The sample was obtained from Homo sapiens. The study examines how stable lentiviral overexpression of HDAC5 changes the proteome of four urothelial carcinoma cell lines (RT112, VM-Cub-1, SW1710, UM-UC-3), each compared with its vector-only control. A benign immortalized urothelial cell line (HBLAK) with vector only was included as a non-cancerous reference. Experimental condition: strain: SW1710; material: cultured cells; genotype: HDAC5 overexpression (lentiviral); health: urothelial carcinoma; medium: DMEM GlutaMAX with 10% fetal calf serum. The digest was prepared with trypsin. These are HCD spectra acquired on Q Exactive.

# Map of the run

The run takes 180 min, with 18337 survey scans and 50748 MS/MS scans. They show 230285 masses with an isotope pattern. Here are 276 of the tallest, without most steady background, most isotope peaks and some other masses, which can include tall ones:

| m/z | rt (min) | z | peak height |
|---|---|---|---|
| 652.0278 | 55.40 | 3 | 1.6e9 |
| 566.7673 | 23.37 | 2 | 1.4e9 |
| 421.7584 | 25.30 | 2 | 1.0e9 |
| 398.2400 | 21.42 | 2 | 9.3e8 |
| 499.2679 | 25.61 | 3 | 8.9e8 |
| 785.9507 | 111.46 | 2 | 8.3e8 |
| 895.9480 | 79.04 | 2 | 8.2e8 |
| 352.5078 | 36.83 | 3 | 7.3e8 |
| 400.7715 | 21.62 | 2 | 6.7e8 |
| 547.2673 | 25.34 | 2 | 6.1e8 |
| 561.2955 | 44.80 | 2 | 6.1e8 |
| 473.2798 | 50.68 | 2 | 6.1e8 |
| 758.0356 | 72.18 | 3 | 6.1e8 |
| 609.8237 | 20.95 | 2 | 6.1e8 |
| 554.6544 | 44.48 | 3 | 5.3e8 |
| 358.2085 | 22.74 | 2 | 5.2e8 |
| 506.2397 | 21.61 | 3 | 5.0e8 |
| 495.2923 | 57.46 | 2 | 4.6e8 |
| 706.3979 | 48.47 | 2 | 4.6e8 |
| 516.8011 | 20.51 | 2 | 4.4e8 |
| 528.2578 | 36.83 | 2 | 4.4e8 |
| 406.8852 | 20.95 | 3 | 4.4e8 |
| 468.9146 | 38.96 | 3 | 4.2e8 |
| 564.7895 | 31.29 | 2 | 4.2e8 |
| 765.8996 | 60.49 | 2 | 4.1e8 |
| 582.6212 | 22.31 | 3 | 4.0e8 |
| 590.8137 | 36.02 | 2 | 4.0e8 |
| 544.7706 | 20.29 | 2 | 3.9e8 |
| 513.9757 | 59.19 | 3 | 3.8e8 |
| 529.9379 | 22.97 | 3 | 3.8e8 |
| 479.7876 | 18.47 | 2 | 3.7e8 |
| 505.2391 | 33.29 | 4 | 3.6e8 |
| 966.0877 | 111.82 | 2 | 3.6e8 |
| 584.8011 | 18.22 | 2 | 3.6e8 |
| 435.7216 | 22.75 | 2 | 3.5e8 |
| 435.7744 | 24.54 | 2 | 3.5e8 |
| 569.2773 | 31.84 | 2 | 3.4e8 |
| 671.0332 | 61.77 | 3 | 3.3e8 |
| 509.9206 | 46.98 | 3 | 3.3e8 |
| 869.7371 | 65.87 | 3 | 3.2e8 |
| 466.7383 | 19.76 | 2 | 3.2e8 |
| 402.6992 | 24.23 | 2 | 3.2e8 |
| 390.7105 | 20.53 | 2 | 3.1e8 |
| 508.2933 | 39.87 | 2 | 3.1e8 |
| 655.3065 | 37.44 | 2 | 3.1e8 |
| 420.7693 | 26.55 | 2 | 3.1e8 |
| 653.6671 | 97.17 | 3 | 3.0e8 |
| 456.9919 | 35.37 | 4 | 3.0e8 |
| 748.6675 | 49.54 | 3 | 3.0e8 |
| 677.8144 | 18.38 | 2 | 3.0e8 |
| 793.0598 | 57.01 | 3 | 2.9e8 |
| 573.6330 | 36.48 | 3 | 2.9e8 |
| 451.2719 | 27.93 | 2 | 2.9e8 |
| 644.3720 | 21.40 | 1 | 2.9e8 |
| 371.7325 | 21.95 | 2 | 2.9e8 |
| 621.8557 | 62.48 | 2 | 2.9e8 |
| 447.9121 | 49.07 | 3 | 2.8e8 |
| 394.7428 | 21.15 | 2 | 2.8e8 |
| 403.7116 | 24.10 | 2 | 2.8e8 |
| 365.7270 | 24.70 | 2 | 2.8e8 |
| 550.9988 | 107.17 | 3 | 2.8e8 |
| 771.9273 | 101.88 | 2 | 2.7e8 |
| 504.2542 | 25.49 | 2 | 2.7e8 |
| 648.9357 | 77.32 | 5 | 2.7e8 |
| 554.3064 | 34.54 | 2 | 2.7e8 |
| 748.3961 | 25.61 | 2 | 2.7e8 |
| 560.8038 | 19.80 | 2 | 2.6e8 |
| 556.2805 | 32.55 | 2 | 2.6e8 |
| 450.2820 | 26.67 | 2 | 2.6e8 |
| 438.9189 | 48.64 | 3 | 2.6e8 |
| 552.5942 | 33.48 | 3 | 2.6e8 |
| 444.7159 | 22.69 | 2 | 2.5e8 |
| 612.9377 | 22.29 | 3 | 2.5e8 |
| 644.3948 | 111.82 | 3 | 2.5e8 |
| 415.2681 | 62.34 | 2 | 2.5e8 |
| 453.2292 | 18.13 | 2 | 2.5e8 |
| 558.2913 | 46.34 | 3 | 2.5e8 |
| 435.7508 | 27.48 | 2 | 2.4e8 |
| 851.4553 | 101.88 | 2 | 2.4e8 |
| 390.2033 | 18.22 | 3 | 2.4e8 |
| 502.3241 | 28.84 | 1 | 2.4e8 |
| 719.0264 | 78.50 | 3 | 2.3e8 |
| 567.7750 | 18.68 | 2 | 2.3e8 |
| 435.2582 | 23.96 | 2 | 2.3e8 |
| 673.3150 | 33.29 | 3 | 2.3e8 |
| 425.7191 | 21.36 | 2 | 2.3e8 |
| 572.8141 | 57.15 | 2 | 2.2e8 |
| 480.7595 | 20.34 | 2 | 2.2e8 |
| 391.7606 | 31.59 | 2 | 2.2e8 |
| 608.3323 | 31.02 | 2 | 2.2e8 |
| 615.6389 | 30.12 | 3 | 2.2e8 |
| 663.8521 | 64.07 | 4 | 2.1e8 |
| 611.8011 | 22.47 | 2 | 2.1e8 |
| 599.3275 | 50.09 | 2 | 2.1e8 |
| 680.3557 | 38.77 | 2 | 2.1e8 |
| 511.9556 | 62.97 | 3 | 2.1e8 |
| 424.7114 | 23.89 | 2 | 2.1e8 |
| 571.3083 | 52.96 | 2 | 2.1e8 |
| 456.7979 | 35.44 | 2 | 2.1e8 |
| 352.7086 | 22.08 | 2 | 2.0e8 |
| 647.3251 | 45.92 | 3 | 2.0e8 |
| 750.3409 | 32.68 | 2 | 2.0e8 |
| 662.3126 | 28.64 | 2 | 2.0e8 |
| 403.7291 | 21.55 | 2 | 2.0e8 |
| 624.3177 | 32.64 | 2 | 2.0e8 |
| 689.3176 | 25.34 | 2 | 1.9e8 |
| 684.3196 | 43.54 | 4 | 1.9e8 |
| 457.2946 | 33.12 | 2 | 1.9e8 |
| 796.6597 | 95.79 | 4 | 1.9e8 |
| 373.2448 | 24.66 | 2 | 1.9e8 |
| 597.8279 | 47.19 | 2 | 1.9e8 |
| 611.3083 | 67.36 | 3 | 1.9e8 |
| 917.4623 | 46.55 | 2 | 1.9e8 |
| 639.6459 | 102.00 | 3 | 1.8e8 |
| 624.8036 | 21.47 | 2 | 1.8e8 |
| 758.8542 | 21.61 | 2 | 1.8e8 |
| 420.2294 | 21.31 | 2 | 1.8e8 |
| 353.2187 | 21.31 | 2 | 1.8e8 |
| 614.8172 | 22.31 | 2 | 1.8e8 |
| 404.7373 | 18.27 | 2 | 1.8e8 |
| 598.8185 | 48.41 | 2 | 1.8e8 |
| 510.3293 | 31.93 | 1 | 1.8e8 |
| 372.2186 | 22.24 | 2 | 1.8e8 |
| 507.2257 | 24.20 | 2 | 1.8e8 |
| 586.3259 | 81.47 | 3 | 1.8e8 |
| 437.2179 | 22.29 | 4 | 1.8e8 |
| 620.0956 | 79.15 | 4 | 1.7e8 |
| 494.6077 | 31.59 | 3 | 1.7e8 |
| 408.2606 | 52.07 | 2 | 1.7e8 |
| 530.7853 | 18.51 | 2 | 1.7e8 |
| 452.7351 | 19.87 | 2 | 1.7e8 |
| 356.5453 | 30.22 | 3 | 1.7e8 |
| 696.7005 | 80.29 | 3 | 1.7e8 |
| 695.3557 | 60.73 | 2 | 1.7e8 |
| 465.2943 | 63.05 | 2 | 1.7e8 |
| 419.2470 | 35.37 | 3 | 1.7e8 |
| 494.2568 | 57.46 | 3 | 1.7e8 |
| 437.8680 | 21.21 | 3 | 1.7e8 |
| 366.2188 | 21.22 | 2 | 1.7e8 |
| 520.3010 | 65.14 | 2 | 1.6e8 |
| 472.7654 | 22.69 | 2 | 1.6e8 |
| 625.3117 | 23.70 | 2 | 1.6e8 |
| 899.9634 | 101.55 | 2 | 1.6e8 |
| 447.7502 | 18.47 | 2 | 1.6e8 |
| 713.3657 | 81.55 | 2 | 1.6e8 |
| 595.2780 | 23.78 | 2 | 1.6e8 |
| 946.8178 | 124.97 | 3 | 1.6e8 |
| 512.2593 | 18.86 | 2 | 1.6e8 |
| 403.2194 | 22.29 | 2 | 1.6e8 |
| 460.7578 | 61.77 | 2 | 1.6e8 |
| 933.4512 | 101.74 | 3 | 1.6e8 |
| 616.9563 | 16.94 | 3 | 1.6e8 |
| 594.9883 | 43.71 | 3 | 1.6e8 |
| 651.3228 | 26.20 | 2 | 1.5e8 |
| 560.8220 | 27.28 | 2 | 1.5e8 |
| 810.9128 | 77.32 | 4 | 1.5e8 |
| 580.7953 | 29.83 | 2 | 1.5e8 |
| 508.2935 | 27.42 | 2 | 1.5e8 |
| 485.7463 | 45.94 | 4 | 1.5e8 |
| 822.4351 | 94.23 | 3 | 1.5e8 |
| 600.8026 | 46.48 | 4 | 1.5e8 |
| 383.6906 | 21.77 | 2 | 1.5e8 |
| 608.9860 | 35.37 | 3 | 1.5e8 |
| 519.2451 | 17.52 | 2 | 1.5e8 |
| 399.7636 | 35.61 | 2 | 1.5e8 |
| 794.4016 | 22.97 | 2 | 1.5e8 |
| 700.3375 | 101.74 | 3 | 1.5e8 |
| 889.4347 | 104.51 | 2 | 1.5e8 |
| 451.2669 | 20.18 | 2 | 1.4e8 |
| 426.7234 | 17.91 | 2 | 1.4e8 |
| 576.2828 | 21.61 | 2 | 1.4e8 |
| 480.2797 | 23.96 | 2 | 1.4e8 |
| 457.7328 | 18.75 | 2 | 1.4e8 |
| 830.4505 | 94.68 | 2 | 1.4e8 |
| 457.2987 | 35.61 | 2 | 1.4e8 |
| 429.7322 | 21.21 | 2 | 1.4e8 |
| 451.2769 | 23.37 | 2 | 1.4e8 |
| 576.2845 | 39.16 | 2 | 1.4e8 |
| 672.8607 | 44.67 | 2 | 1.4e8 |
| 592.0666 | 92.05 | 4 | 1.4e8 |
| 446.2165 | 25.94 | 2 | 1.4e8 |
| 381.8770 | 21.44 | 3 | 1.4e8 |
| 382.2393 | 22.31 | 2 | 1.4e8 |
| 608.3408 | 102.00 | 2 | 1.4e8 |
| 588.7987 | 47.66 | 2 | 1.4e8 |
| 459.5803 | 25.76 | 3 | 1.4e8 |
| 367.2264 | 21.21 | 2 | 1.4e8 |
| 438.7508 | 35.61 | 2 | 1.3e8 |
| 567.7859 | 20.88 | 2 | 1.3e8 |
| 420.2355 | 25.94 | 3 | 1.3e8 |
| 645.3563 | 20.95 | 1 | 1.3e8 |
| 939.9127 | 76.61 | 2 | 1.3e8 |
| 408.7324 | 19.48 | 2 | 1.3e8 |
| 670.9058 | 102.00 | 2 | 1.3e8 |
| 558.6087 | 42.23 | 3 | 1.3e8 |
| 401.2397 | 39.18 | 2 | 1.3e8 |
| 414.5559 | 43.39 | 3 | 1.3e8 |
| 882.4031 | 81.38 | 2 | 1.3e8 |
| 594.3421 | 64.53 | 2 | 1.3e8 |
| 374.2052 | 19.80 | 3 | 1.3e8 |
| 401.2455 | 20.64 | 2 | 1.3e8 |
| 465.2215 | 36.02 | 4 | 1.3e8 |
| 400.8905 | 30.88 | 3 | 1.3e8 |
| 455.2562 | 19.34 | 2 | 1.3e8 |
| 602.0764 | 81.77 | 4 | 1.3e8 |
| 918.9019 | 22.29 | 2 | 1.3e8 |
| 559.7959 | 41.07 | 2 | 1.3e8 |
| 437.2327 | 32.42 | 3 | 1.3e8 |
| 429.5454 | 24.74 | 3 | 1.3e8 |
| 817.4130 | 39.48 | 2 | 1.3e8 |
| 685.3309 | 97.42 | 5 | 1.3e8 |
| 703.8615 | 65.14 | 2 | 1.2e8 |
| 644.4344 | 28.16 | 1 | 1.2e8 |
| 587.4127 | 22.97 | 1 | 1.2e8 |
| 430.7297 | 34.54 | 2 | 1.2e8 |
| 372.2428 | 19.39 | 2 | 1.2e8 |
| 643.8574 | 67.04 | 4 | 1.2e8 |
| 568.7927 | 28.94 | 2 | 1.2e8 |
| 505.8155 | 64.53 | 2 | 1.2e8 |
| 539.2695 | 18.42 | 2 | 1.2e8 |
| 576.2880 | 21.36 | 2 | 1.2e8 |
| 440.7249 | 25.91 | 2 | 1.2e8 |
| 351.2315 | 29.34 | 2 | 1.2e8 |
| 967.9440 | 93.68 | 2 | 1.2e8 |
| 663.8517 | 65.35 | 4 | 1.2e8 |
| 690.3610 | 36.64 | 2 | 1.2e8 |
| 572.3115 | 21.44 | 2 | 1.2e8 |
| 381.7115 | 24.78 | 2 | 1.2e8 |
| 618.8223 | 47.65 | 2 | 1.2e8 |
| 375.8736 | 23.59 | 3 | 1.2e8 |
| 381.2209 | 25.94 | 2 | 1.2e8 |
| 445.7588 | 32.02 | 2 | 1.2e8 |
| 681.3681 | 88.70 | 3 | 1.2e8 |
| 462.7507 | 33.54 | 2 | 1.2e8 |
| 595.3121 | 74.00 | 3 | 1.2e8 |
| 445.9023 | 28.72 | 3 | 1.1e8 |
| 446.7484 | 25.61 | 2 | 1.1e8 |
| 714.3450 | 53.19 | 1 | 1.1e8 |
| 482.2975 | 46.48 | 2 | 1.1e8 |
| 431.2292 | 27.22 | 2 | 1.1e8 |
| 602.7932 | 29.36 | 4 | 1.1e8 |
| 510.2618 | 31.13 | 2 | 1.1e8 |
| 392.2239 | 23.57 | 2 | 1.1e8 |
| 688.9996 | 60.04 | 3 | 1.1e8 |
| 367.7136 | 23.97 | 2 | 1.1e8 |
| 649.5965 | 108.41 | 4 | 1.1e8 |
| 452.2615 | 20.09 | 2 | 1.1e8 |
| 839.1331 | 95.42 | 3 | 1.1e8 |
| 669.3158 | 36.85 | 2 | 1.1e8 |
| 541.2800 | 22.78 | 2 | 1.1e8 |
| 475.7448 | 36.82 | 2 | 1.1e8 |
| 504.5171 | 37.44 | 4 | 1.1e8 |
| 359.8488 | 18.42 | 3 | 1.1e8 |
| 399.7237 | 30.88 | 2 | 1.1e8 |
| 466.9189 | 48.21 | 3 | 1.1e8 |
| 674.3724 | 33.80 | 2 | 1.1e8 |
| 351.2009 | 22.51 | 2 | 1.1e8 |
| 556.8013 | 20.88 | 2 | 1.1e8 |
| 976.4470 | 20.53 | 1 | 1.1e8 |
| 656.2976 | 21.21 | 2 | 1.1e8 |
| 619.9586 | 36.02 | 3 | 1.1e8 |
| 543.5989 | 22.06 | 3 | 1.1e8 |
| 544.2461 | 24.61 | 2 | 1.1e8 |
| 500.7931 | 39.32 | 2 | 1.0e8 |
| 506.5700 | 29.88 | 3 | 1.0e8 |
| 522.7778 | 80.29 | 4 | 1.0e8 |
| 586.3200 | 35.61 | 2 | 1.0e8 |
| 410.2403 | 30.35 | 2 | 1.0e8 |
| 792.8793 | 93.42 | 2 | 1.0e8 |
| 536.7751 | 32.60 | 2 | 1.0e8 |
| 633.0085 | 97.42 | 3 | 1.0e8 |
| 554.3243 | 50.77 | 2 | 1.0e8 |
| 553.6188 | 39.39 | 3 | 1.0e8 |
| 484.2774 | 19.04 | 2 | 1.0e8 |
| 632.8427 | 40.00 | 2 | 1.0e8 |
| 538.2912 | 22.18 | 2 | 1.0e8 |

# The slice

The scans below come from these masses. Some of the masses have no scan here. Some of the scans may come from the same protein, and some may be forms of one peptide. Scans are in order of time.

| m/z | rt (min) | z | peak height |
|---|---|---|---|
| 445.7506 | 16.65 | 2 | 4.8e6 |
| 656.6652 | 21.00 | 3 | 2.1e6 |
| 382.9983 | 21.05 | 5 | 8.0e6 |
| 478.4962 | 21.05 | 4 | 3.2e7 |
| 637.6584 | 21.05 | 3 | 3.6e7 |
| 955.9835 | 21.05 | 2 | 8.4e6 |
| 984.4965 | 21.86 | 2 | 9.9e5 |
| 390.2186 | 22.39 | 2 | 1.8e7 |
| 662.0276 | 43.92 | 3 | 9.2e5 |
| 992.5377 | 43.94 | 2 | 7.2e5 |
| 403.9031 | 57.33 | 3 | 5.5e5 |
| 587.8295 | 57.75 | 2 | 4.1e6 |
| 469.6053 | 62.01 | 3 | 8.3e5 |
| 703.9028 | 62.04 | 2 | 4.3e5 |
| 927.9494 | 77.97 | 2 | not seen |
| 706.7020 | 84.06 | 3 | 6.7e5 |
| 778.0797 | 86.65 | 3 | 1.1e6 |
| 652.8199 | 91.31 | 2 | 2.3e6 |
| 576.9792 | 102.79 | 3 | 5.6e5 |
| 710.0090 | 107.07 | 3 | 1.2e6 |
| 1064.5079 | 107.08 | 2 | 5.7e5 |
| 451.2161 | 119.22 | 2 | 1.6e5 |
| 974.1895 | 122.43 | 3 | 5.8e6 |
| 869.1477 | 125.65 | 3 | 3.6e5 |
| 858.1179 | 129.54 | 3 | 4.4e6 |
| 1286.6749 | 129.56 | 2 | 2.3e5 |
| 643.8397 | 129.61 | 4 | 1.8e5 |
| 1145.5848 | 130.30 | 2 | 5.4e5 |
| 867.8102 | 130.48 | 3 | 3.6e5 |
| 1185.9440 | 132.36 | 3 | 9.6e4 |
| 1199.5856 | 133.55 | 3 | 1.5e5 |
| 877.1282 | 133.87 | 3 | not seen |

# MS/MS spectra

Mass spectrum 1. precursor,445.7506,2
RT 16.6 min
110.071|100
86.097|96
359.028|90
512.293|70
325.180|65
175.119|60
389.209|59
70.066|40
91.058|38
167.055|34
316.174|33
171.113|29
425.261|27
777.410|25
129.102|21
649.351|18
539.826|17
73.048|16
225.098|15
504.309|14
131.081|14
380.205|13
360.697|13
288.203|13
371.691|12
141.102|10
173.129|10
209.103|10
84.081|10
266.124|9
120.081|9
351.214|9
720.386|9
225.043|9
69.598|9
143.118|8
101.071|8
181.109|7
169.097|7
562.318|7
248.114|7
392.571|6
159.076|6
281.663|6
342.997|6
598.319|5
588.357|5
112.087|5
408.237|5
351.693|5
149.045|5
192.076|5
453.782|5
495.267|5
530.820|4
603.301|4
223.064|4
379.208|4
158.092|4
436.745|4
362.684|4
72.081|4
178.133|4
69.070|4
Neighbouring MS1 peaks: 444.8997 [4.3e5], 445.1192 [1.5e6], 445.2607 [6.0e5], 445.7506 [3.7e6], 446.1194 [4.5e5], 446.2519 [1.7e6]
Fragment matches: y1 +R = 175.119, y2 +I = 288.203, y3 +H = 425.261, y4 +S = 512.293, y5 +H = 649.351, y5²⁺ = 325.180, y6 +A = 720.386, y6²⁺ = 360.697, y7 +G = 777.410, y7²⁺ = 389.209, b2 +IG = 171.113, b4 +AH = 379.208, b6 +SH = 603.301, y1-NH3 = 158.092, y3-NH3 = 408.237, y4-NH3 = 495.267, y5-H2O²⁺ = 316.174, y6-H2O²⁺ = 351.693, y7-H2O²⁺ = 380.205, a2 = 143.118, a4 = 351.214, precursor-H2O²⁺ = 436.745, internal AH-CO = 181.109, internal AH = 209.103, internal HS = 225.098, internal GAH = 266.124, imm. L/I = 86.097, imm. H = 110.071, imm. R-NH3 = 112.087
Match: IGAHSHIR - very strong, 99%

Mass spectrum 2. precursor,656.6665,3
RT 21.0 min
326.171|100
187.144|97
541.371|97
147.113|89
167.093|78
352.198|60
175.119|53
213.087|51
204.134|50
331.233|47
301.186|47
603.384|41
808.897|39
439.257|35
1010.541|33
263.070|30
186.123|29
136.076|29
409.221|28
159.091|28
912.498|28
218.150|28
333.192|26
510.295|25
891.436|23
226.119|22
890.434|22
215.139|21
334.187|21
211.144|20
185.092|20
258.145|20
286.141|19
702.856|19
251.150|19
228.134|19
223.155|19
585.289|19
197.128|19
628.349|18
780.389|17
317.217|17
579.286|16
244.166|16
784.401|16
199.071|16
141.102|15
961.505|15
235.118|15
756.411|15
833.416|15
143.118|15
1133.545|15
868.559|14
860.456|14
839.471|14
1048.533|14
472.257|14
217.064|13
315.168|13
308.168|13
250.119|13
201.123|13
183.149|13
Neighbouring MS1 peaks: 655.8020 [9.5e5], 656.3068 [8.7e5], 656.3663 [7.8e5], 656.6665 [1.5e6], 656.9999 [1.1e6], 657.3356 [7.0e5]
Fragment matches: y1 +K = 147.113, y2 +W = 333.192, y6 = 833.416, y7 +K = 961.505, y8 +D[Carbamidomethyl] = 1133.545, y11²⁺ +LGT = 702.856, y13²⁺ +PD = 808.897, y14³⁺ +H = 585.289, b2 +TL = 215.139, b3 +H = 352.198, y7-H2O²⁺ = 472.257, b2-H2O = 197.128, b3-H2O = 334.187, a2 = 187.144, internal DLG = 286.141, internal PDL = 326.171, imm. W = 159.091
Match: TLHPDLGTD[Carbamidomethyl]KDKEQWK - very weak, 20%; or TLHPDLGTDKDK[Carbamidomethyl]EQWK - very weak, 5%; or TLHPDLGTDK[Carbamidomethyl]DKEQWK - very weak, 5%
The fragments leave the site open.

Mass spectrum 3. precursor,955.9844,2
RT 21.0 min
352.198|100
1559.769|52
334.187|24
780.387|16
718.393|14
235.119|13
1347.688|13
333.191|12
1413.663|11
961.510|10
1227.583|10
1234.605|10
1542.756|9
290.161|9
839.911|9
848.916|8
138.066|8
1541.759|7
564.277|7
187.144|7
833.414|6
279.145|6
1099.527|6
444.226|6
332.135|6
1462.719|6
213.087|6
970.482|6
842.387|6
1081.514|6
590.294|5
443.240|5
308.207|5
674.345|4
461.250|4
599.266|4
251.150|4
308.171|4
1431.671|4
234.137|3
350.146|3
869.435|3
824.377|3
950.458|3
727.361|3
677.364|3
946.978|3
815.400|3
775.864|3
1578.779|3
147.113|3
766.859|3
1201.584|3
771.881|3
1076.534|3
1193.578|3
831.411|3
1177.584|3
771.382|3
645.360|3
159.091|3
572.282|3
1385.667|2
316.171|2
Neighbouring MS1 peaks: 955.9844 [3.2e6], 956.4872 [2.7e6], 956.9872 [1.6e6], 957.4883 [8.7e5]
Fragment matches: y1 +K = 147.113, y2 +W = 333.191, y3 +Q = 461.250, y4 +E = 590.294, y5 +K = 718.393, y6 +D = 833.414, y7 +K = 961.510, y8 +D = 1076.534, y9 +T = 1177.584, y10 +G = 1234.605, y11 +L = 1347.688, y11²⁺ = 674.345, y12 +D = 1462.719, y13 +P = 1559.769, y13²⁺ = 780.387, y14²⁺ +H = 848.916, b3 +TLH = 352.198, b5 +PD = 564.277, b6 +L = 677.364, b9 +GTD = 950.458, b11 +KD = 1193.578, b14 +KEQ = 1578.779, y3-H2O = 443.240, y3-NH3 = 444.226, y4-H2O = 572.282, y6-H2O = 815.400, y13-H2O = 1541.759, y13-H2O²⁺ = 771.382, y13-NH3²⁺ = 771.881, y14-H2O²⁺ = 839.911, b3-H2O = 334.187, a2 = 187.144, precursor-H2O²⁺ = 946.978, internal PD = 213.087, internal HP = 235.119, internal LH = 251.150, internal HPD = 350.146, internal PDLGTD = 599.266, imm. W = 159.091, y13-H2O isotope = 1542.756
Match: TLHPDLGTDKDKEQWK - very strong, 99%

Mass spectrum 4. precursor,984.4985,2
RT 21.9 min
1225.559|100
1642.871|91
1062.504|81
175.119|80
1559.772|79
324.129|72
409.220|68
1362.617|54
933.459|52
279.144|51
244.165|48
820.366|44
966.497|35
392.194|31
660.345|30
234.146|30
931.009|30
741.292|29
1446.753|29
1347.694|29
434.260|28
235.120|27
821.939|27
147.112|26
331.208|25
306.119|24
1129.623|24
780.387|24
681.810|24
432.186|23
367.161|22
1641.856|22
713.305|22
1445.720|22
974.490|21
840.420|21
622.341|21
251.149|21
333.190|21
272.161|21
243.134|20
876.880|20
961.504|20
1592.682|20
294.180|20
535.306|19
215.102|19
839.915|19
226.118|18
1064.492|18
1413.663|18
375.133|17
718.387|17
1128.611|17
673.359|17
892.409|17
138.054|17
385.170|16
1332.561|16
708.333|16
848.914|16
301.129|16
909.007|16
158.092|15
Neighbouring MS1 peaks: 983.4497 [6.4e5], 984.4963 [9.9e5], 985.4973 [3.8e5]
Fragment matches: y1 +K = 147.112, y2 +W = 333.190, y5 +KEQ = 718.387, y7 +KD = 961.504, y11 = 1347.694, y13 +PD = 1559.772, y13²⁺ = 780.387, y14²⁺ +H = 848.914, b2 +[Carbamidomethyl]-TL = 272.161, b3 +H = 409.220, y14-H2O²⁺ = 839.915, a2 = 244.165, y14-H2O²⁺ isotope = 840.420
Match: [Carbamidomethyl]-TLHPDLGTDKDKEQWK - very weak, 30%

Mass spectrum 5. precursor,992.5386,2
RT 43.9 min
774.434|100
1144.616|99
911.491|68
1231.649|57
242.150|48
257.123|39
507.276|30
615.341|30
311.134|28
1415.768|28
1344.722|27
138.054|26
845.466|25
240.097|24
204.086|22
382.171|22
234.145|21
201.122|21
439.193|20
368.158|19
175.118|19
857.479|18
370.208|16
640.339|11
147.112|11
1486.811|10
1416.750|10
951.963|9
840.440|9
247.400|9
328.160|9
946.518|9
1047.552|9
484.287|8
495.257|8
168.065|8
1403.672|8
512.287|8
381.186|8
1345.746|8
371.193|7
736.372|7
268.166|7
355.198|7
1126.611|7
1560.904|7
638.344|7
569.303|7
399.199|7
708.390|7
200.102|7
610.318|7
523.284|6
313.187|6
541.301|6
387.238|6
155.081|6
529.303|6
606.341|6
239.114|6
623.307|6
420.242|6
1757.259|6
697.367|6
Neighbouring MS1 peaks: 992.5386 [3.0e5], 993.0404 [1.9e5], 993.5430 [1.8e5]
Fragment matches: y1 +K = 147.112, y2 +S = 234.145, y4 +SV = 420.242, y5 +S = 507.276, y6 +V = 606.341, y8 +PA = 774.434, y9 +A = 845.466, y10 +T = 946.518, y12 +PT = 1144.616, y13 +S = 1231.649, y14 +L = 1344.722, y15 +A = 1415.768, y15²⁺ = 708.390, y16 +A = 1486.811, b2 +LQ = 242.150, b3 +Q = 370.208, b5 +QA = 569.303, b6 +A = 640.339, y12-H2O = 1126.611, b6-NH3 = 623.307, internal QA = 200.102, internal LS = 201.122, internal QQ = 257.123, internal PAV = 268.166, internal QQA = 328.160, internal PAVS = 355.198, internal PTTA = 371.193, internal QQAA = 399.199
Match: LQQQAALSPTTAPAVSSVSK - very strong, 99%

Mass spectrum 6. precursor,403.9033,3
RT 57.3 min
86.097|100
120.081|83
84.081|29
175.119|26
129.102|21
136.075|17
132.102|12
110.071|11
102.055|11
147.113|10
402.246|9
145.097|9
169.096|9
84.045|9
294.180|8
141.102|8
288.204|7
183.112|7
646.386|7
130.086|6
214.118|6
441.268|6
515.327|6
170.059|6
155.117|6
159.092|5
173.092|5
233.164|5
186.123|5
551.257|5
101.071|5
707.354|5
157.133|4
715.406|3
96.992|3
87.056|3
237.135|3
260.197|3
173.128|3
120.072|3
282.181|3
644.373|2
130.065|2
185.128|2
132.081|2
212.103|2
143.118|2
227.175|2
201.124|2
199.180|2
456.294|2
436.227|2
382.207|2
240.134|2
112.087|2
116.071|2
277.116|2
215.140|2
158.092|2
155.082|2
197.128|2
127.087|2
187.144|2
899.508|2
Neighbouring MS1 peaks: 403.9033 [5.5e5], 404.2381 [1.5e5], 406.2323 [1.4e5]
Fragment matches: y1 +R = 175.119, y2 +L = 288.204, y3 +N = 402.246, y4 +L = 515.327, y5 +E = 644.373, y6 +A = 715.406, b2 +VN = 214.118, b4 +PA = 382.207, y1-NH3 = 158.092, y8-H2O²⁺ = 441.268, a2 = 186.123, internal PAL = 282.181, imm. E-H2O = 84.045, imm. L/I = 86.097, imm. N = 87.056, imm. E = 102.055, imm. R-NH3 = 112.087
Match: VNPALAELNLR - very strong, 99%

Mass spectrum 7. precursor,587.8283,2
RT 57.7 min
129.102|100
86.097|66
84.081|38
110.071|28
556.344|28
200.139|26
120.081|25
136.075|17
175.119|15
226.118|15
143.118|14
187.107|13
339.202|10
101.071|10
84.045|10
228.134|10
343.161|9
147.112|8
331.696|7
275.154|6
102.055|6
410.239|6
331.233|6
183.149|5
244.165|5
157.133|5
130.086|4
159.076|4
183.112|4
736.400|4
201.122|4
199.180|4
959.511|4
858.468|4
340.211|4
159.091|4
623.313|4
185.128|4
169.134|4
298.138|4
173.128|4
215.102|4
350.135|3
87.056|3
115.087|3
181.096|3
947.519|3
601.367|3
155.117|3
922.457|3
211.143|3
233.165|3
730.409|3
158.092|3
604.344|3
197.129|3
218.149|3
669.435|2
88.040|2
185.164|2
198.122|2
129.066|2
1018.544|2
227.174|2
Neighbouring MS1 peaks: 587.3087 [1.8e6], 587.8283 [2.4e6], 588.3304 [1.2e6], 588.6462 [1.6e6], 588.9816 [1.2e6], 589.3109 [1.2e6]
Fragment matches: y1 +K = 147.112, y2 +A = 218.149, y3 +L = 331.233, y5 +PQ = 556.344, y8 +DYI = 947.519, b2 +[Carbamidomethyl]-VA = 228.134, b3 +D = 343.161, y1-NH3 = 130.086, y2-NH3 = 201.122, a1 = 129.102, a2 = 200.139, internal LA-CO = 157.133, internal IP-CO = 183.149, internal LA = 185.128, internal PQ-CO = 198.122, internal IP = 211.143, internal PQ = 226.118, internal IPQ = 339.202, internal ADY = 350.135, internal PQLA = 410.239, imm. Q-NH3 = 84.045, imm. K-NH3 = 84.081, imm. L/I = 86.097, imm. D = 88.040, imm. Q = 101.071, imm. Y = 136.075
Match: [Carbamidomethyl]-VADYIPQLAK - moderate, 75%

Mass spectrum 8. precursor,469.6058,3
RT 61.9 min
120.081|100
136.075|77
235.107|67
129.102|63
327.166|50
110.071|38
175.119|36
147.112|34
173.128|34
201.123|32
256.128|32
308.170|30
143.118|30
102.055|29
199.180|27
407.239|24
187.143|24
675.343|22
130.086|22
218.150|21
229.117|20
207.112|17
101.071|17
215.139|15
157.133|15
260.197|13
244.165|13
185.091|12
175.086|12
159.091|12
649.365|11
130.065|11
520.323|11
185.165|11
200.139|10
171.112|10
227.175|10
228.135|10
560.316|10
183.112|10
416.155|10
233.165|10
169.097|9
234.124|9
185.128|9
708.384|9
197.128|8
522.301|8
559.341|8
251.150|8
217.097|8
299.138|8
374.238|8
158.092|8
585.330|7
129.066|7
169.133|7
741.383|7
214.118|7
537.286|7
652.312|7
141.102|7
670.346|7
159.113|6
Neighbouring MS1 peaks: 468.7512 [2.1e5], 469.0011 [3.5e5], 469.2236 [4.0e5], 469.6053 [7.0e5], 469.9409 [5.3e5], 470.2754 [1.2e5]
Fragment matches: y1 +K = 147.112, y2 +A = 218.150, y5 +DLI = 559.341, b1 +[Carbamidomethyl]-I = 171.112, b2 +H = 308.170, b3 +V = 407.239, b4 +L = 520.323, b5 +E = 649.365, y1-H2O = 129.102, y1-NH3 = 130.086, y2-H2O = 200.139, y2-NH3 = 201.123, a1 = 143.118, imm. Q = 101.071, imm. E = 102.055, imm. H = 110.071
Match: [Carbamidomethyl]-IHVLEAQDLIAK - strong, 85%

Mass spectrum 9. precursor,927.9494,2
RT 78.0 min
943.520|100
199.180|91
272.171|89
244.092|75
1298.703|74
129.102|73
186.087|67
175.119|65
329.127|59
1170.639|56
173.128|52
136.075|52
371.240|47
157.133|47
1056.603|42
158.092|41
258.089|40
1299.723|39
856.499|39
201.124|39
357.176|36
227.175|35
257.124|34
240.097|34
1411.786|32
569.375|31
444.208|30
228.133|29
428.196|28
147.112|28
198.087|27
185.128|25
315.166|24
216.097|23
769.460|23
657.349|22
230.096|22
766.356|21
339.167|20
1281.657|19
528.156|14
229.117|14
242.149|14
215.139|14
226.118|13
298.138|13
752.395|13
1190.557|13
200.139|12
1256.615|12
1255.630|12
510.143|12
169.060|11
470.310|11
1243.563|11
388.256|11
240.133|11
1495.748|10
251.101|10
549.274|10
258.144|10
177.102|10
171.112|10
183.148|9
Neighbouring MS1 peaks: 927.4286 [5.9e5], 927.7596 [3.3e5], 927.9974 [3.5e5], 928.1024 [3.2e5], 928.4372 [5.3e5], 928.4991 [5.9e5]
Fragment matches: none made
Match: no peptide assigned
Some peaks fit a peptide that may have been co-isolated: TVNELQNLSSAEVVVPR, 2+, precursor 928.00. Ions: y1 = 175.119, b2 = 201.124, y2 = 272.171, b3 = 315.166, y3 = 371.240, b4 = 444.208, y4 = 470.310, y5 = 569.375, y7 = 769.460, y9 = 943.520, y10 = 1056.603, y12 = 1298.703, y13 = 1411.786

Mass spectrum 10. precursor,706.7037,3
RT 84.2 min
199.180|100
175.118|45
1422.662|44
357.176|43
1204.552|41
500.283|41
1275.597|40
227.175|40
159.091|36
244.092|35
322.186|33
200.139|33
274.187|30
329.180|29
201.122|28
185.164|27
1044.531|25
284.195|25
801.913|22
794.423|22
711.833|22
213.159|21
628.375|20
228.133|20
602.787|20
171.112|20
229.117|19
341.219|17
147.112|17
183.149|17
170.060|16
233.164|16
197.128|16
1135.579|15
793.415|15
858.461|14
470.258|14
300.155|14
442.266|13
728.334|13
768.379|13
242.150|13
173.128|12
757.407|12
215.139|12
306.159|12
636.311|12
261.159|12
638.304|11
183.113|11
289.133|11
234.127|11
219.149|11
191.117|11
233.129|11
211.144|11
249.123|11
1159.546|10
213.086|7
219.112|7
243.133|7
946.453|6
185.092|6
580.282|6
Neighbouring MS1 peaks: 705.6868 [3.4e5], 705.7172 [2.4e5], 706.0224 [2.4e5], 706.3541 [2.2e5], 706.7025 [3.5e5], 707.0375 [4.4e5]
Fragment matches: y1 +R = 175.118, y2 +V = 274.187, y4 +PE = 500.283, y5 +K = 628.375, y6 +E = 757.407, y7 +T = 858.461, y9 +GE = 1044.531, y10 +C[Carbamidomethyl] = 1204.552, y10²⁺ = 602.787, y11 +A = 1275.597, y11²⁺ = 638.304, y12 +F = 1422.662, y12²⁺ = 711.833, y13²⁺ +I = 768.379, y17²⁺ = 946.453, b2 +IL = 227.175, b3 +G = 284.195, b5 +AD = 470.258, a2 = 199.180, a5 = 442.266, internal LG = 171.112, internal FA-CO = 191.117, internal DL-CO = 201.122, internal FA = 219.112, internal DL = 229.117, internal IF-CO = 233.164, internal LGA = 242.150, internal GAD = 244.092, internal IF = 261.159, internal ADL = 300.155, internal LGAD = 357.176
Match: ILGADLIFAC[Carbamidomethyl]GETEKPEVR - very strong, 99%

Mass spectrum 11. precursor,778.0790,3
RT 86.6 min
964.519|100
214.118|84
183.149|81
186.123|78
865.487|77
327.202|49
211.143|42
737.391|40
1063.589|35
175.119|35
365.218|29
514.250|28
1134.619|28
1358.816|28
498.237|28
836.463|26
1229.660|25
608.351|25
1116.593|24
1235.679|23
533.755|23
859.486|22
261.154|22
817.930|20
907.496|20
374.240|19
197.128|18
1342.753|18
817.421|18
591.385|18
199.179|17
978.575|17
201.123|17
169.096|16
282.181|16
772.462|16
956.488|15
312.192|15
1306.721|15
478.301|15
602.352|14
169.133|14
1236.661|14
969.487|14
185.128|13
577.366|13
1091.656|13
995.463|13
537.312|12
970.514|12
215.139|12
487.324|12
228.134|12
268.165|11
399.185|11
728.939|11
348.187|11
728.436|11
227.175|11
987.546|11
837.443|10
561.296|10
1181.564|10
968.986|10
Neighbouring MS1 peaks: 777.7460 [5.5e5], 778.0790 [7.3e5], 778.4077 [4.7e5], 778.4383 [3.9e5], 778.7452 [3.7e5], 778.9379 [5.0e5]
Fragment matches: y7 = 836.463, y8 +Q = 964.519, y9 +V = 1063.589, y10 +A = 1134.619, y11 +T = 1235.679, b4 = 514.250
Match: HNYVRKVAETAVQLFISGDK[Carbamidomethyl] - very weak, 15%; or HNYVRKVAETAVQLFISGD[Carbamidomethyl]K - very weak, 15%
The fragments leave the site open.

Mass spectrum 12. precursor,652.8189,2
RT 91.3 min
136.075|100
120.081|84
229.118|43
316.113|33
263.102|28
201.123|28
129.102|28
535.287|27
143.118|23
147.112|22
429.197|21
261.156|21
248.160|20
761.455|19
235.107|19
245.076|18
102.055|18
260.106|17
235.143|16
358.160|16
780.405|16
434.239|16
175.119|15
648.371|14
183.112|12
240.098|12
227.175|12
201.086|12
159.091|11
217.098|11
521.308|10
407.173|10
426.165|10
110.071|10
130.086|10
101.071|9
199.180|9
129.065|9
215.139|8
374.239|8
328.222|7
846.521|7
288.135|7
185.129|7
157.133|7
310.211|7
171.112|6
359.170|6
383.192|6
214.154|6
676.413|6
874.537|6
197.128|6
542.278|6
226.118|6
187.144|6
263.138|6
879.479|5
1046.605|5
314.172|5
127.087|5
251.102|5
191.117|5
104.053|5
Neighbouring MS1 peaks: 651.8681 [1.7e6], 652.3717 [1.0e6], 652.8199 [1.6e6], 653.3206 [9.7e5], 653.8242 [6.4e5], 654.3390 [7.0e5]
Fragment matches: y1 +K = 147.112, y2 +N = 261.156, y3 +L = 374.239, y4 +F = 521.308, y6 +MQ = 780.405, y7 +V = 879.479, b2 +FD = 263.102, b3 +Y = 426.165, y1-H2O = 129.102, y1-NH3 = 130.086, a2 = 235.107, internal MQF = 407.173, imm. Q = 101.071, imm. M = 104.053, imm. F = 120.081, imm. Y = 136.075
Match: FDYVMQFLNK - very strong, 99%
Another precursor seems to contribute: IDEAILITWTK, 2+, precursor 651.87. Ions: b2 = 229.118, y2 = 248.160, b3 = 358.160, b4 = 429.197, y3 = 434.239, y4 = 535.287, b5 = 542.278, y5 = 648.371, y6 = 761.455, y7 = 874.537

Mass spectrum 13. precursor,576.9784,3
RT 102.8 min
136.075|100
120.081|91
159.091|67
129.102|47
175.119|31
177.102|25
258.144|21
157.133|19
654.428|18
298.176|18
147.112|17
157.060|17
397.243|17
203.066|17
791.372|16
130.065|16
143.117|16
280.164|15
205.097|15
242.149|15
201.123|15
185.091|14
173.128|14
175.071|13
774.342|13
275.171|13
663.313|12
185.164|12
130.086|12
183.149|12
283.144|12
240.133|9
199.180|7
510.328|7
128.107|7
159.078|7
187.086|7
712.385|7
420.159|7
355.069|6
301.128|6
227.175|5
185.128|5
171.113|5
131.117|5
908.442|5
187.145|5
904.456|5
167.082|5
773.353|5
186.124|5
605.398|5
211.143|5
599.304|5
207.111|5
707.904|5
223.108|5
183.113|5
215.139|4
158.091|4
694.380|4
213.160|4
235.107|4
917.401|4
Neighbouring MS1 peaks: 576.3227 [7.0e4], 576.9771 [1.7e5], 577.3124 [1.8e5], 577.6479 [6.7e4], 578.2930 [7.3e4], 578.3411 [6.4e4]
Fragment matches: y1 +K = 147.112, y2 +Q = 275.171, y5 +C[Carbamidomethyl]DI = 663.313, y6 +Q = 791.372, y7 +L = 904.456, b2 +SD = 203.066, b6 = 599.304, b7 +L = 712.385, y1-H2O = 129.102, y1-NH3 = 130.086, y2-NH3 = 258.144, y6-H2O = 773.353, y6-NH3 = 774.342, b7-H2O = 694.380, a2 = 175.071
Match: SDPSIVLLLQC[Carbamidomethyl]DIQK - very strong, 99%

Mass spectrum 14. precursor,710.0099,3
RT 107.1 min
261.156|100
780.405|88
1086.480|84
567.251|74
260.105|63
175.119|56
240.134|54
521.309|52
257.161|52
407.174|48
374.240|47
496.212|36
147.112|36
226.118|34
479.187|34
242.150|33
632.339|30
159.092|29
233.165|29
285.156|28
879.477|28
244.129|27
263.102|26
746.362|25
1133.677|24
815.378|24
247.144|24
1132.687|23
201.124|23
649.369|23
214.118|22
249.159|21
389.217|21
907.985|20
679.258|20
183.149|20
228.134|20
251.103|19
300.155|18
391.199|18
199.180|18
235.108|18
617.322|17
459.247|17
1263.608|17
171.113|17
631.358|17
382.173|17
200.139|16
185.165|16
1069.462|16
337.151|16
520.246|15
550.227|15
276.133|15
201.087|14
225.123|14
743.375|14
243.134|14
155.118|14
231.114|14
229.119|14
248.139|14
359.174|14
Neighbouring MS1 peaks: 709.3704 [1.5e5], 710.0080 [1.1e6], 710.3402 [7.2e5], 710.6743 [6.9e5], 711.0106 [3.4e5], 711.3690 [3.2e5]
Against scan 12, this peptide measures about 823.38 Da heavier. Recurring here: scan 12's y1, y2, y3, y4, y6 and y7. Shifted by that mass: that scan's b2 to 1086.480 (b10 here).
Fragment matches: y1 +K = 147.112, y2 +N = 261.156, y3 +L = 374.240, y4 +F = 521.309, y5 +Q = 649.369, y6 +M = 780.405, y7 +V = 879.477, b4 = 382.173, b5 +N = 496.212, b6 +A = 567.251, b10 = 1086.480, y2-NH3 = 244.129, y5-NH3 = 632.339, b3-NH3 = 251.103, b5-NH3 = 479.187, b6-NH3 = 550.227, b10-NH3 = 1069.462, a3 = 240.134, internal LN-CO = 200.139, internal AE = 201.087, internal VN = 214.118, internal LN = 228.134, internal VM = 231.114, internal FD-CO = 235.108, internal QF-CO = 248.139, internal MQ = 260.105, internal FD = 263.102, internal QF = 276.133, internal VMQ = 359.174, internal QFL = 389.217, internal KFD = 391.199, internal MQF = 407.174
Match: [Gln->pyro-Glu]-QGVNNAEKFDYVMQFLNK - very strong, 99%

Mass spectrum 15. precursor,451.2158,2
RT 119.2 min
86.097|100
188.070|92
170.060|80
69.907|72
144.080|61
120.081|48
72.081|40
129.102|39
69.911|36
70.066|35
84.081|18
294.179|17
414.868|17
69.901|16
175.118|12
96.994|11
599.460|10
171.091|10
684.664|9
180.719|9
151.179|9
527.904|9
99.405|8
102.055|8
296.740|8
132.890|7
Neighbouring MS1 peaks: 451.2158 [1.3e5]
Fragment matches: none made
Match: unidentified

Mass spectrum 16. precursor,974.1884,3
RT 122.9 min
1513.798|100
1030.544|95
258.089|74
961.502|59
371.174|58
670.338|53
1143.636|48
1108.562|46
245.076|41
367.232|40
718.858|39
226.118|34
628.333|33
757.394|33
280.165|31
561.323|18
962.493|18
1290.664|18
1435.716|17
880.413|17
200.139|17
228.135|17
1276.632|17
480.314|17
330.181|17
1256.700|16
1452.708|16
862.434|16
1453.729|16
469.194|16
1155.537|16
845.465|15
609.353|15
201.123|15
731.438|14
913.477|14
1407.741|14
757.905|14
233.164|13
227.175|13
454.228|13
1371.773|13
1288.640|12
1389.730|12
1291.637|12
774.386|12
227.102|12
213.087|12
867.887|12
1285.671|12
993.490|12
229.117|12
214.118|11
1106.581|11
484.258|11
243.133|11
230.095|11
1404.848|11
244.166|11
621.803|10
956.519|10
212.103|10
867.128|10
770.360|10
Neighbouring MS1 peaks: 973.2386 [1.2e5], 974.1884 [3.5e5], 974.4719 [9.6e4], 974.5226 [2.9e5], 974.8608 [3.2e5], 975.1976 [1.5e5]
Fragment matches: y5 = 561.323, y7 +GI = 731.438, y8 +N = 845.465, y10 +GQ = 1030.544, y11 +L = 1143.636, y12 +I = 1256.700, y14 +PC[Carbamidomethyl] = 1513.798, y14²⁺ = 757.394, b8 = 862.434, b9 +V = 961.502, b10 +F = 1108.562, b13 +LSV = 1407.741, y9-NH3 = 956.519, y24-NH3²⁺ = 1285.671, b12-H2O = 1290.664, b12-NH3 = 1291.637, b13-H2O = 1389.730, internal PC[Carbamidomethyl]I = 371.174, internal PC[Carbamidomethyl]IL = 484.258
Match: GLYGIKDDVFLSVPC[Carbamidomethyl]ILGQNGISDLVK - strong, 90%

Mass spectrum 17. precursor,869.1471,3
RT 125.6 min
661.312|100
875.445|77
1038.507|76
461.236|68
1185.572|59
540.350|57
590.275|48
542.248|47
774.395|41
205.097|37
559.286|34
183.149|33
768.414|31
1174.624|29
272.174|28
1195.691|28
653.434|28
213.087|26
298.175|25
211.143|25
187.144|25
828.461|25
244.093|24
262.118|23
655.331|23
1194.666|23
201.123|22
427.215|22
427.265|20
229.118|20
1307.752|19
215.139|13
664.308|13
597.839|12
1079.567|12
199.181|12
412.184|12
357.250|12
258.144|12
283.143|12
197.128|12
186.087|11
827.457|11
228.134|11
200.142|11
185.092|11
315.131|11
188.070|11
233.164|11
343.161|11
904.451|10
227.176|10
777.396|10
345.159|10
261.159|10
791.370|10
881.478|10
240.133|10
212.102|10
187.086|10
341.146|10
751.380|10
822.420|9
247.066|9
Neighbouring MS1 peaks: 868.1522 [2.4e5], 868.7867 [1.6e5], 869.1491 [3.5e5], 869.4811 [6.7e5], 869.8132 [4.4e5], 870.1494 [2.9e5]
Fragment matches: y4 = 461.236, y5 +E = 590.275, y6 +A = 661.312, y7 +I = 774.395, y8 +T = 875.445, y9 +Y = 1038.507, y10 +F = 1185.572, b4 = 427.265, b5 +L = 540.350, b6 +L = 653.434, b11 = 1194.666, b11²⁺ = 597.839, b12 +L = 1307.752, y2-H2O = 258.144, internal LP-CO = 183.149, internal PS = 185.092, internal QG = 186.087, internal TI-CO = 187.144, internal TI-H2O = 197.128, internal LL-CO = 199.181, internal SL = 201.123, internal LP = 211.143, internal TI = 215.139, internal LL = 227.176, internal DL = 229.118, internal LF-CO = 233.164, internal LF = 261.159, internal LPS = 298.175, internal EGQ = 315.131, internal FYT = 412.184, internal PSLE = 427.215, internal PSLED = 542.248, internal PSLEDL = 655.331
Match: IKQGLLPSLEDLLFYTIAEGQEK - very strong, 99%

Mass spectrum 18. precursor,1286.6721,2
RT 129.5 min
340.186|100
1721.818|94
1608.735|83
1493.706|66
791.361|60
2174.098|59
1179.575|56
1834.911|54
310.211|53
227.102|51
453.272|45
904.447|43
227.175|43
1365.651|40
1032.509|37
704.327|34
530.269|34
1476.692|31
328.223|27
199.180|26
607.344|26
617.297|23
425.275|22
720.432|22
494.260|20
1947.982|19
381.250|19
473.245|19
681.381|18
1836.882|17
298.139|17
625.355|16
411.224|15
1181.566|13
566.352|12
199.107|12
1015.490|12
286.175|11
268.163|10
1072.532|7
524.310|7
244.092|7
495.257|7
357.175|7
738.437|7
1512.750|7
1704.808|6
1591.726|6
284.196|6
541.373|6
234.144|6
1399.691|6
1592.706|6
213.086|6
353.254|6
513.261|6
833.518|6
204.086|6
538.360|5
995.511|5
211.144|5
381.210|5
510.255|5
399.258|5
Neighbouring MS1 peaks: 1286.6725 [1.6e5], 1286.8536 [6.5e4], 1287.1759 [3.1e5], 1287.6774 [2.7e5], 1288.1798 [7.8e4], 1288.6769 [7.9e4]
Fragment matches: y4 = 473.245, y5 +G = 530.269, y6 +S = 617.297, y7 +S = 704.327, y8 +S = 791.361, y9 +L = 904.447, y10 +Q = 1032.509, y11 +F = 1179.575, y12 +W = 1365.651, y13 +Q = 1493.706, y14 +D = 1608.735, y15 +L = 1721.818, y16 +I = 1834.911, y17 +L = 1947.982, y19 +PE = 2174.098, b2 +LL = 227.175, b3 +T = 328.223, b4 +A = 399.258, b6 +PE = 625.355, b7 +L = 738.437, y10-NH3 = 1015.490, y13-NH3 = 1476.692, y14-NH3 = 1591.726, y15-NH3 = 1704.808, b3-H2O = 310.211, b4-H2O = 381.250, b6-H2O = 607.344, b7-H2O = 720.432, b8-H2O = 833.518, a2 = 199.180, internal PE-CO = 199.107, internal PE = 227.102, internal DQ = 244.092, internal LTA-H2O = 268.163, internal LTA = 286.175, internal APE = 298.139, internal PEL = 340.186, internal LDQ = 357.175, internal APEL = 411.224, internal PELI = 453.272, internal PELIL = 566.352, internal PELILD = 681.381
Match: LLTAPELILDQWFQLSSSGPNSR - very strong, 99%

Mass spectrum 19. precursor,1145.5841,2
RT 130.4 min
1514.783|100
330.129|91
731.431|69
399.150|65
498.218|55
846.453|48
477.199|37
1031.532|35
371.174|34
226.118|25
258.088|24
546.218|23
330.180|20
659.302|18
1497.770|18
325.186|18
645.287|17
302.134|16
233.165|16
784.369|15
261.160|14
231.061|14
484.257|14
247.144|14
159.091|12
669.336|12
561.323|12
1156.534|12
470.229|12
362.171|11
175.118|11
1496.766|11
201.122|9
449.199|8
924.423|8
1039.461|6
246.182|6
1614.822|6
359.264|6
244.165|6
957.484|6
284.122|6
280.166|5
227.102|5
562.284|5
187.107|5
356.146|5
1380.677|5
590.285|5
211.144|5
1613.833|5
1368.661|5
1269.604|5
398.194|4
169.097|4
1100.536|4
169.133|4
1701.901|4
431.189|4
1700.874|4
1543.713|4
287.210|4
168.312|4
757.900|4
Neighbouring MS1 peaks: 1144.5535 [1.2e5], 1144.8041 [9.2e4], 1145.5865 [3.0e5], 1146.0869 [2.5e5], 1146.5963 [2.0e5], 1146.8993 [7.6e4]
Fragment matches: y2 +VK = 246.182, y3 +L = 359.264, y5 +SD = 561.323, y7 +GI = 731.431, y8 +N[Deamidated] = 846.453, y10 +GQ = 1031.532, y14 = 1514.783, y14²⁺ = 757.900, y15 +V = 1613.833, y16 +S = 1700.874, b2 +DD = 231.061, b3 +V = 330.129, b4 +F = 477.199, b5 +L = 590.285, y9-NH3 = 957.484, y14-H2O = 1496.766, y14-NH3 = 1497.770, b6-H2O = 659.302, a3 = 302.134, a4 = 449.199, a5 = 562.284, internal SV-H2O = 169.097, internal SV = 187.107, internal LS = 201.122, internal FL-CO = 233.165, internal VF = 247.144, internal PC[Carbamidomethyl] = 258.088, internal FL = 261.160, internal DVF = 362.171, internal PC[Carbamidomethyl]I = 371.174, internal PC[Carbamidomethyl]IL = 484.257, internal PC[Carbamidomethyl]ILGQ = 669.336
Match: DDVFLSVPC[Carbamidomethyl]ILGQN[Deamidated]GISDLVK - very strong, 99%

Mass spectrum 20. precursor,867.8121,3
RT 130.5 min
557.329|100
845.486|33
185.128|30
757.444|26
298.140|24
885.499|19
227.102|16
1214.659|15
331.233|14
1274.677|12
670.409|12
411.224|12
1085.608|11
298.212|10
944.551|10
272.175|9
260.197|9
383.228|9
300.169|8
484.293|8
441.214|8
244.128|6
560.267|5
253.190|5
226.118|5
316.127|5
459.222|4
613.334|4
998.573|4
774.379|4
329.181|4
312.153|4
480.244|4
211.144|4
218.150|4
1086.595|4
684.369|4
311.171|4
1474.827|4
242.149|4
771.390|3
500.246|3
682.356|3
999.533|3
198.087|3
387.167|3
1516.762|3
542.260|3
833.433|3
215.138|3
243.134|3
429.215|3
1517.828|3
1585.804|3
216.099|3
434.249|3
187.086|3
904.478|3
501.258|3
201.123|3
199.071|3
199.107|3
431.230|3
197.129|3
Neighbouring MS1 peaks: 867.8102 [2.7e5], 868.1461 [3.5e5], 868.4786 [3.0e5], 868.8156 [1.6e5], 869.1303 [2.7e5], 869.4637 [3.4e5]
Fragment matches: y2 +LK = 260.197, y3 +A = 331.233, y5 +PE = 557.329, y6 +I = 670.409, y7 +S = 757.444, y8 +Q = 885.499, y10 +SI = 1085.608, y11 +E = 1214.659, y13 +FI = 1474.827, b2 +LA = 185.128, b3 +I = 298.212, b4 +W = 484.293, b5 +E = 613.334, b6 +A = 684.369, b11 = 1274.677, y8-H2O²⁺ = 434.249, internal QS-H2O = 198.087, internal PE-CO = 199.107, internal SL = 201.123, internal IP = 211.144, internal IE-CO = 215.138, internal QS = 216.099, internal PE = 227.102, internal IQ = 242.149, internal IE = 243.134, internal DK = 244.128, internal IW-CO = 272.175, internal PEA = 298.140, internal IW = 300.169, internal SIQ-H2O = 311.171, internal WE = 316.127, internal SIQ = 329.181, internal WEA = 387.167, internal IPEA = 411.224, internal IWE = 429.215, internal AIWE = 500.246
Match: LAIWEASLDKFIESIQSIPEALK - very strong, 99%

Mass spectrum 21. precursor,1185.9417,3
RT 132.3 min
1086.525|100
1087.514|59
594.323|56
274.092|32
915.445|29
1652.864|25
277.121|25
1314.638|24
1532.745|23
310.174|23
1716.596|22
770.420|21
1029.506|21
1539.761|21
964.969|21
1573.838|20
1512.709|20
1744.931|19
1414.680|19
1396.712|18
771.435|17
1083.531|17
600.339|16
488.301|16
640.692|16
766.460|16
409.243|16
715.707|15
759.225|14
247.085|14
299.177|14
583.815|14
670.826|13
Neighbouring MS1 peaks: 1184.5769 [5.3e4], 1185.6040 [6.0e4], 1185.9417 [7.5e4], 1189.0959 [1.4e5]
Fragment matches: y2 +YK = 310.174, y3 +V = 409.243, y5 +GQ = 594.323, y8 +GTY = 915.445, y9 +N = 1029.506, y10 +G = 1086.525, b12 = 1314.638, b15 +PAG = 1539.761, b16 +I = 1652.864, b18²⁺ +FE = 964.969
Match: SLDDIDLSALRDPAGIFELVEVVGNGTYGQVYK picked at isotope +2 - strong, 85%

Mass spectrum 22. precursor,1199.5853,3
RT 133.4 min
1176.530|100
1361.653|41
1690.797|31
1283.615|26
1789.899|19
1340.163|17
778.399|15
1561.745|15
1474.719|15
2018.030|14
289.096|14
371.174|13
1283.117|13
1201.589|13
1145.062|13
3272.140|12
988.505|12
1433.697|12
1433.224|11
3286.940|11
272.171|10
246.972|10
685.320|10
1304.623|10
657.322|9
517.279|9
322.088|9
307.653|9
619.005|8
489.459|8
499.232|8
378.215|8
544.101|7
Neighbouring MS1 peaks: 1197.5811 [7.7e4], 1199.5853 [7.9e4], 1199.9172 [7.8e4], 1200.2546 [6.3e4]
Fragment matches: y2 +PR = 272.171, y9 = 1176.530, y10 +K = 1304.623, y11 +G = 1361.653, y12 +L = 1474.719, y13 +S = 1561.745, y14 +E = 1690.797, y15 +V = 1789.899, y17 +DI = 2018.030, y20²⁺ +EAA = 1145.062, y21²⁺ +L = 1201.589, y22²⁺ +Y = 1283.117, internal C[Carbamidomethyl]Q = 289.096, internal PLC[Carbamidomethyl] = 371.174, internal PLC[Carbamidomethyl]Q = 499.232, y22²⁺ isotope = 1283.615
Match: FSPLC[Carbamidomethyl]QWLYLEAADIVESLGKPEC[Carbamidomethyl]EEFLPR - strong, 90%

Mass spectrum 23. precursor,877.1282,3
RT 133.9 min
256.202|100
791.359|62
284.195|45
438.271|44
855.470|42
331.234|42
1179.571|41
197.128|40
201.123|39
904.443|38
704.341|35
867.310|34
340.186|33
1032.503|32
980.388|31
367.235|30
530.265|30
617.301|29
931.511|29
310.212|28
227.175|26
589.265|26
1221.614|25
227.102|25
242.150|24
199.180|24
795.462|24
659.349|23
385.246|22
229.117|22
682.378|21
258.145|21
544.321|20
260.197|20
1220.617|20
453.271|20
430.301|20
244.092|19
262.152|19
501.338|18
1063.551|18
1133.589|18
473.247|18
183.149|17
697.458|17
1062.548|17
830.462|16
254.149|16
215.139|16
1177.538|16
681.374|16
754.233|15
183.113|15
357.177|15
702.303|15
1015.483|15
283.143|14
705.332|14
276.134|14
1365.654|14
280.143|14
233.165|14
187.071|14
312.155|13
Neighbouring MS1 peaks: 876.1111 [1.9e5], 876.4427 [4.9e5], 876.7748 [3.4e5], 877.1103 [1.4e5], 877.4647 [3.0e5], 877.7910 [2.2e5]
Compared with scan 18, this peptide measures about 57.03 Da heavier. Shared peaks include that scan's y5, y6, y7, y8, y9, y10, y11 and y12. Moved by the same mass: scan 18's b3 to 385.246, b6 to 682.378, b7 to 795.462.
Fragment matches: y2 +SR = 262.152, y4 +PN = 473.247, y5 +G = 530.265, y6 +S = 617.301, y7 +S = 704.341, y8 +S = 791.359, y9 +L = 904.443, y10 +Q = 1032.503, y11 +F = 1179.571, y12 +W = 1365.654, b2 +[Carbamidomethyl]-LL = 284.195, b3 +T = 385.246, b6 +APE = 682.378, b7 +L = 795.462, y10-NH3 = 1015.483, y22-NH3²⁺ = 1221.614, b3-H2O = 367.235, b4-H2O = 438.271, a2 = 256.202, internal PEL = 340.186, internal LDQ = 357.177, internal PELI = 453.271
Match: [Carbamidomethyl]-LLTAPELILDQWFQLSSSGPNSR - moderate, 70%

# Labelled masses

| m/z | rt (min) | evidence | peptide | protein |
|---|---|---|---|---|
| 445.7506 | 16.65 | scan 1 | IGAHSHIR | RUVBL2 |
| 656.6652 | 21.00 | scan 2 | TLHPDLGTD[Carbamidomethyl]KDKEQWK (only a guess) | LDHA, if the peptide is right |
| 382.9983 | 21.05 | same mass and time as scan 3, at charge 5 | TLHPDLGTDKDKEQWK | LDHA |
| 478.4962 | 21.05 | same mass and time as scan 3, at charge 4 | TLHPDLGTDKDKEQWK | LDHA |
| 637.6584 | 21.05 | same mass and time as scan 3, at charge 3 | TLHPDLGTDKDKEQWK | LDHA |
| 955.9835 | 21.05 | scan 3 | TLHPDLGTDKDKEQWK | LDHA |
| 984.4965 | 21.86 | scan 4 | [Carbamidomethyl]-TLHPDLGTDKDKEQWK (only a guess) | LDHA, if the peptide is right |
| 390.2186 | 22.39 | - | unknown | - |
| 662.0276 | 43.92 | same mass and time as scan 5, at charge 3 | LQQQAALSPTTAPAVSSVSK | GATAD2B |
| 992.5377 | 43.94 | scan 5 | LQQQAALSPTTAPAVSSVSK | GATAD2B |
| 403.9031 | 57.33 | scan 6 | VNPALAELNLR | RNH1 |
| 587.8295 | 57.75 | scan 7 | [Carbamidomethyl]-VADYIPQLAK (uncertain) | GLS, if the peptide is right |
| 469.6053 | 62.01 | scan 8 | [Carbamidomethyl]-IHVLEAQDLIAK | ESYT1 |
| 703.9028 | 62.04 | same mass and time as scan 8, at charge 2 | [Carbamidomethyl]-IHVLEAQDLIAK | ESYT1 |
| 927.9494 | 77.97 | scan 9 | unknown | - |
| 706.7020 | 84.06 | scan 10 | ILGADLIFAC[Carbamidomethyl]GETEKPEVR | MACF1 |
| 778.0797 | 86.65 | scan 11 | HNYVRKVAETAVQLFISGDK[Carbamidomethyl] (only a guess) | ETF1, if the peptide is right |
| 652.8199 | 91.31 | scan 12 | FDYVMQFLNK | GLS |
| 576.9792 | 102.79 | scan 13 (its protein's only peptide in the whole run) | SDPSIVLLLQC[Carbamidomethyl]DIQK | VSNL1 (rests on one peptide) |
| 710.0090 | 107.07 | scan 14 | [Gln->pyro-Glu]-QGVNNAEKFDYVMQFLNK | GLS |
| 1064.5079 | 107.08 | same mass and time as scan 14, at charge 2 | [Gln->pyro-Glu]-QGVNNAEKFDYVMQFLNK | GLS |
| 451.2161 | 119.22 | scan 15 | unknown | - |
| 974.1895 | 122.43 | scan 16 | GLYGIKDDVFLSVPC[Carbamidomethyl]ILGQNGISDLVK | LDHA |
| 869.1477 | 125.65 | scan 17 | IKQGLLPSLEDLLFYTIAEGQEK | GLS |
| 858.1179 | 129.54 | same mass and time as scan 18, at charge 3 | LLTAPELILDQWFQLSSSGPNSR | ESYT1 |
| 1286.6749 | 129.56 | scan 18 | LLTAPELILDQWFQLSSSGPNSR | ESYT1 |
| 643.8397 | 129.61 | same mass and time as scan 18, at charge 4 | LLTAPELILDQWFQLSSSGPNSR | ESYT1 |
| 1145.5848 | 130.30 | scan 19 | DDVFLSVPC[Carbamidomethyl]ILGQN[Deamidated]GISDLVK | LDHA |
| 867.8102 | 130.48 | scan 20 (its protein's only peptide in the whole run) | LAIWEASLDKFIESIQSIPEALK | RMND1 (rests on one peptide) |
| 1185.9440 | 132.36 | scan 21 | SLDDIDLSALRDPAGIFELVEVVGNGTYGQVYK picked at isotope +2 | - |
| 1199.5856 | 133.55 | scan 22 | FSPLC[Carbamidomethyl]QWLYLEAADIVESLGKPEC[Carbamidomethyl]EEFLPR | UBA6 |
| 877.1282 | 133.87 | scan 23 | [Carbamidomethyl]-LLTAPELILDQWFQLSSSGPNSR (uncertain) | ESYT1, if the peptide is right |

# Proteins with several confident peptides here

- Scans 3, 16 and 19: 3 peptides of L-lactate dehydrogenase A chain (LDHA, P00338). These scans cover residues 213-228 and 279-305 of its 332 residues. Scans 2 and 4 may belong here too.
- Scans 8 and 18: 2 peptides of Extended synaptotagmin-1 (ESYT1, Q9BSJ8). These scans cover residues 564-586 and 651-662 of its 1104 residues. Scan 23 may belong here too.
- Scans 12, 14 and 17: 3 peptides of Glutaminase kidney isoform, mitochondrial (GLS, O94925). These scans cover residues 131-153 and 347-364 of its 669 residues. Scan 7 may belong here too.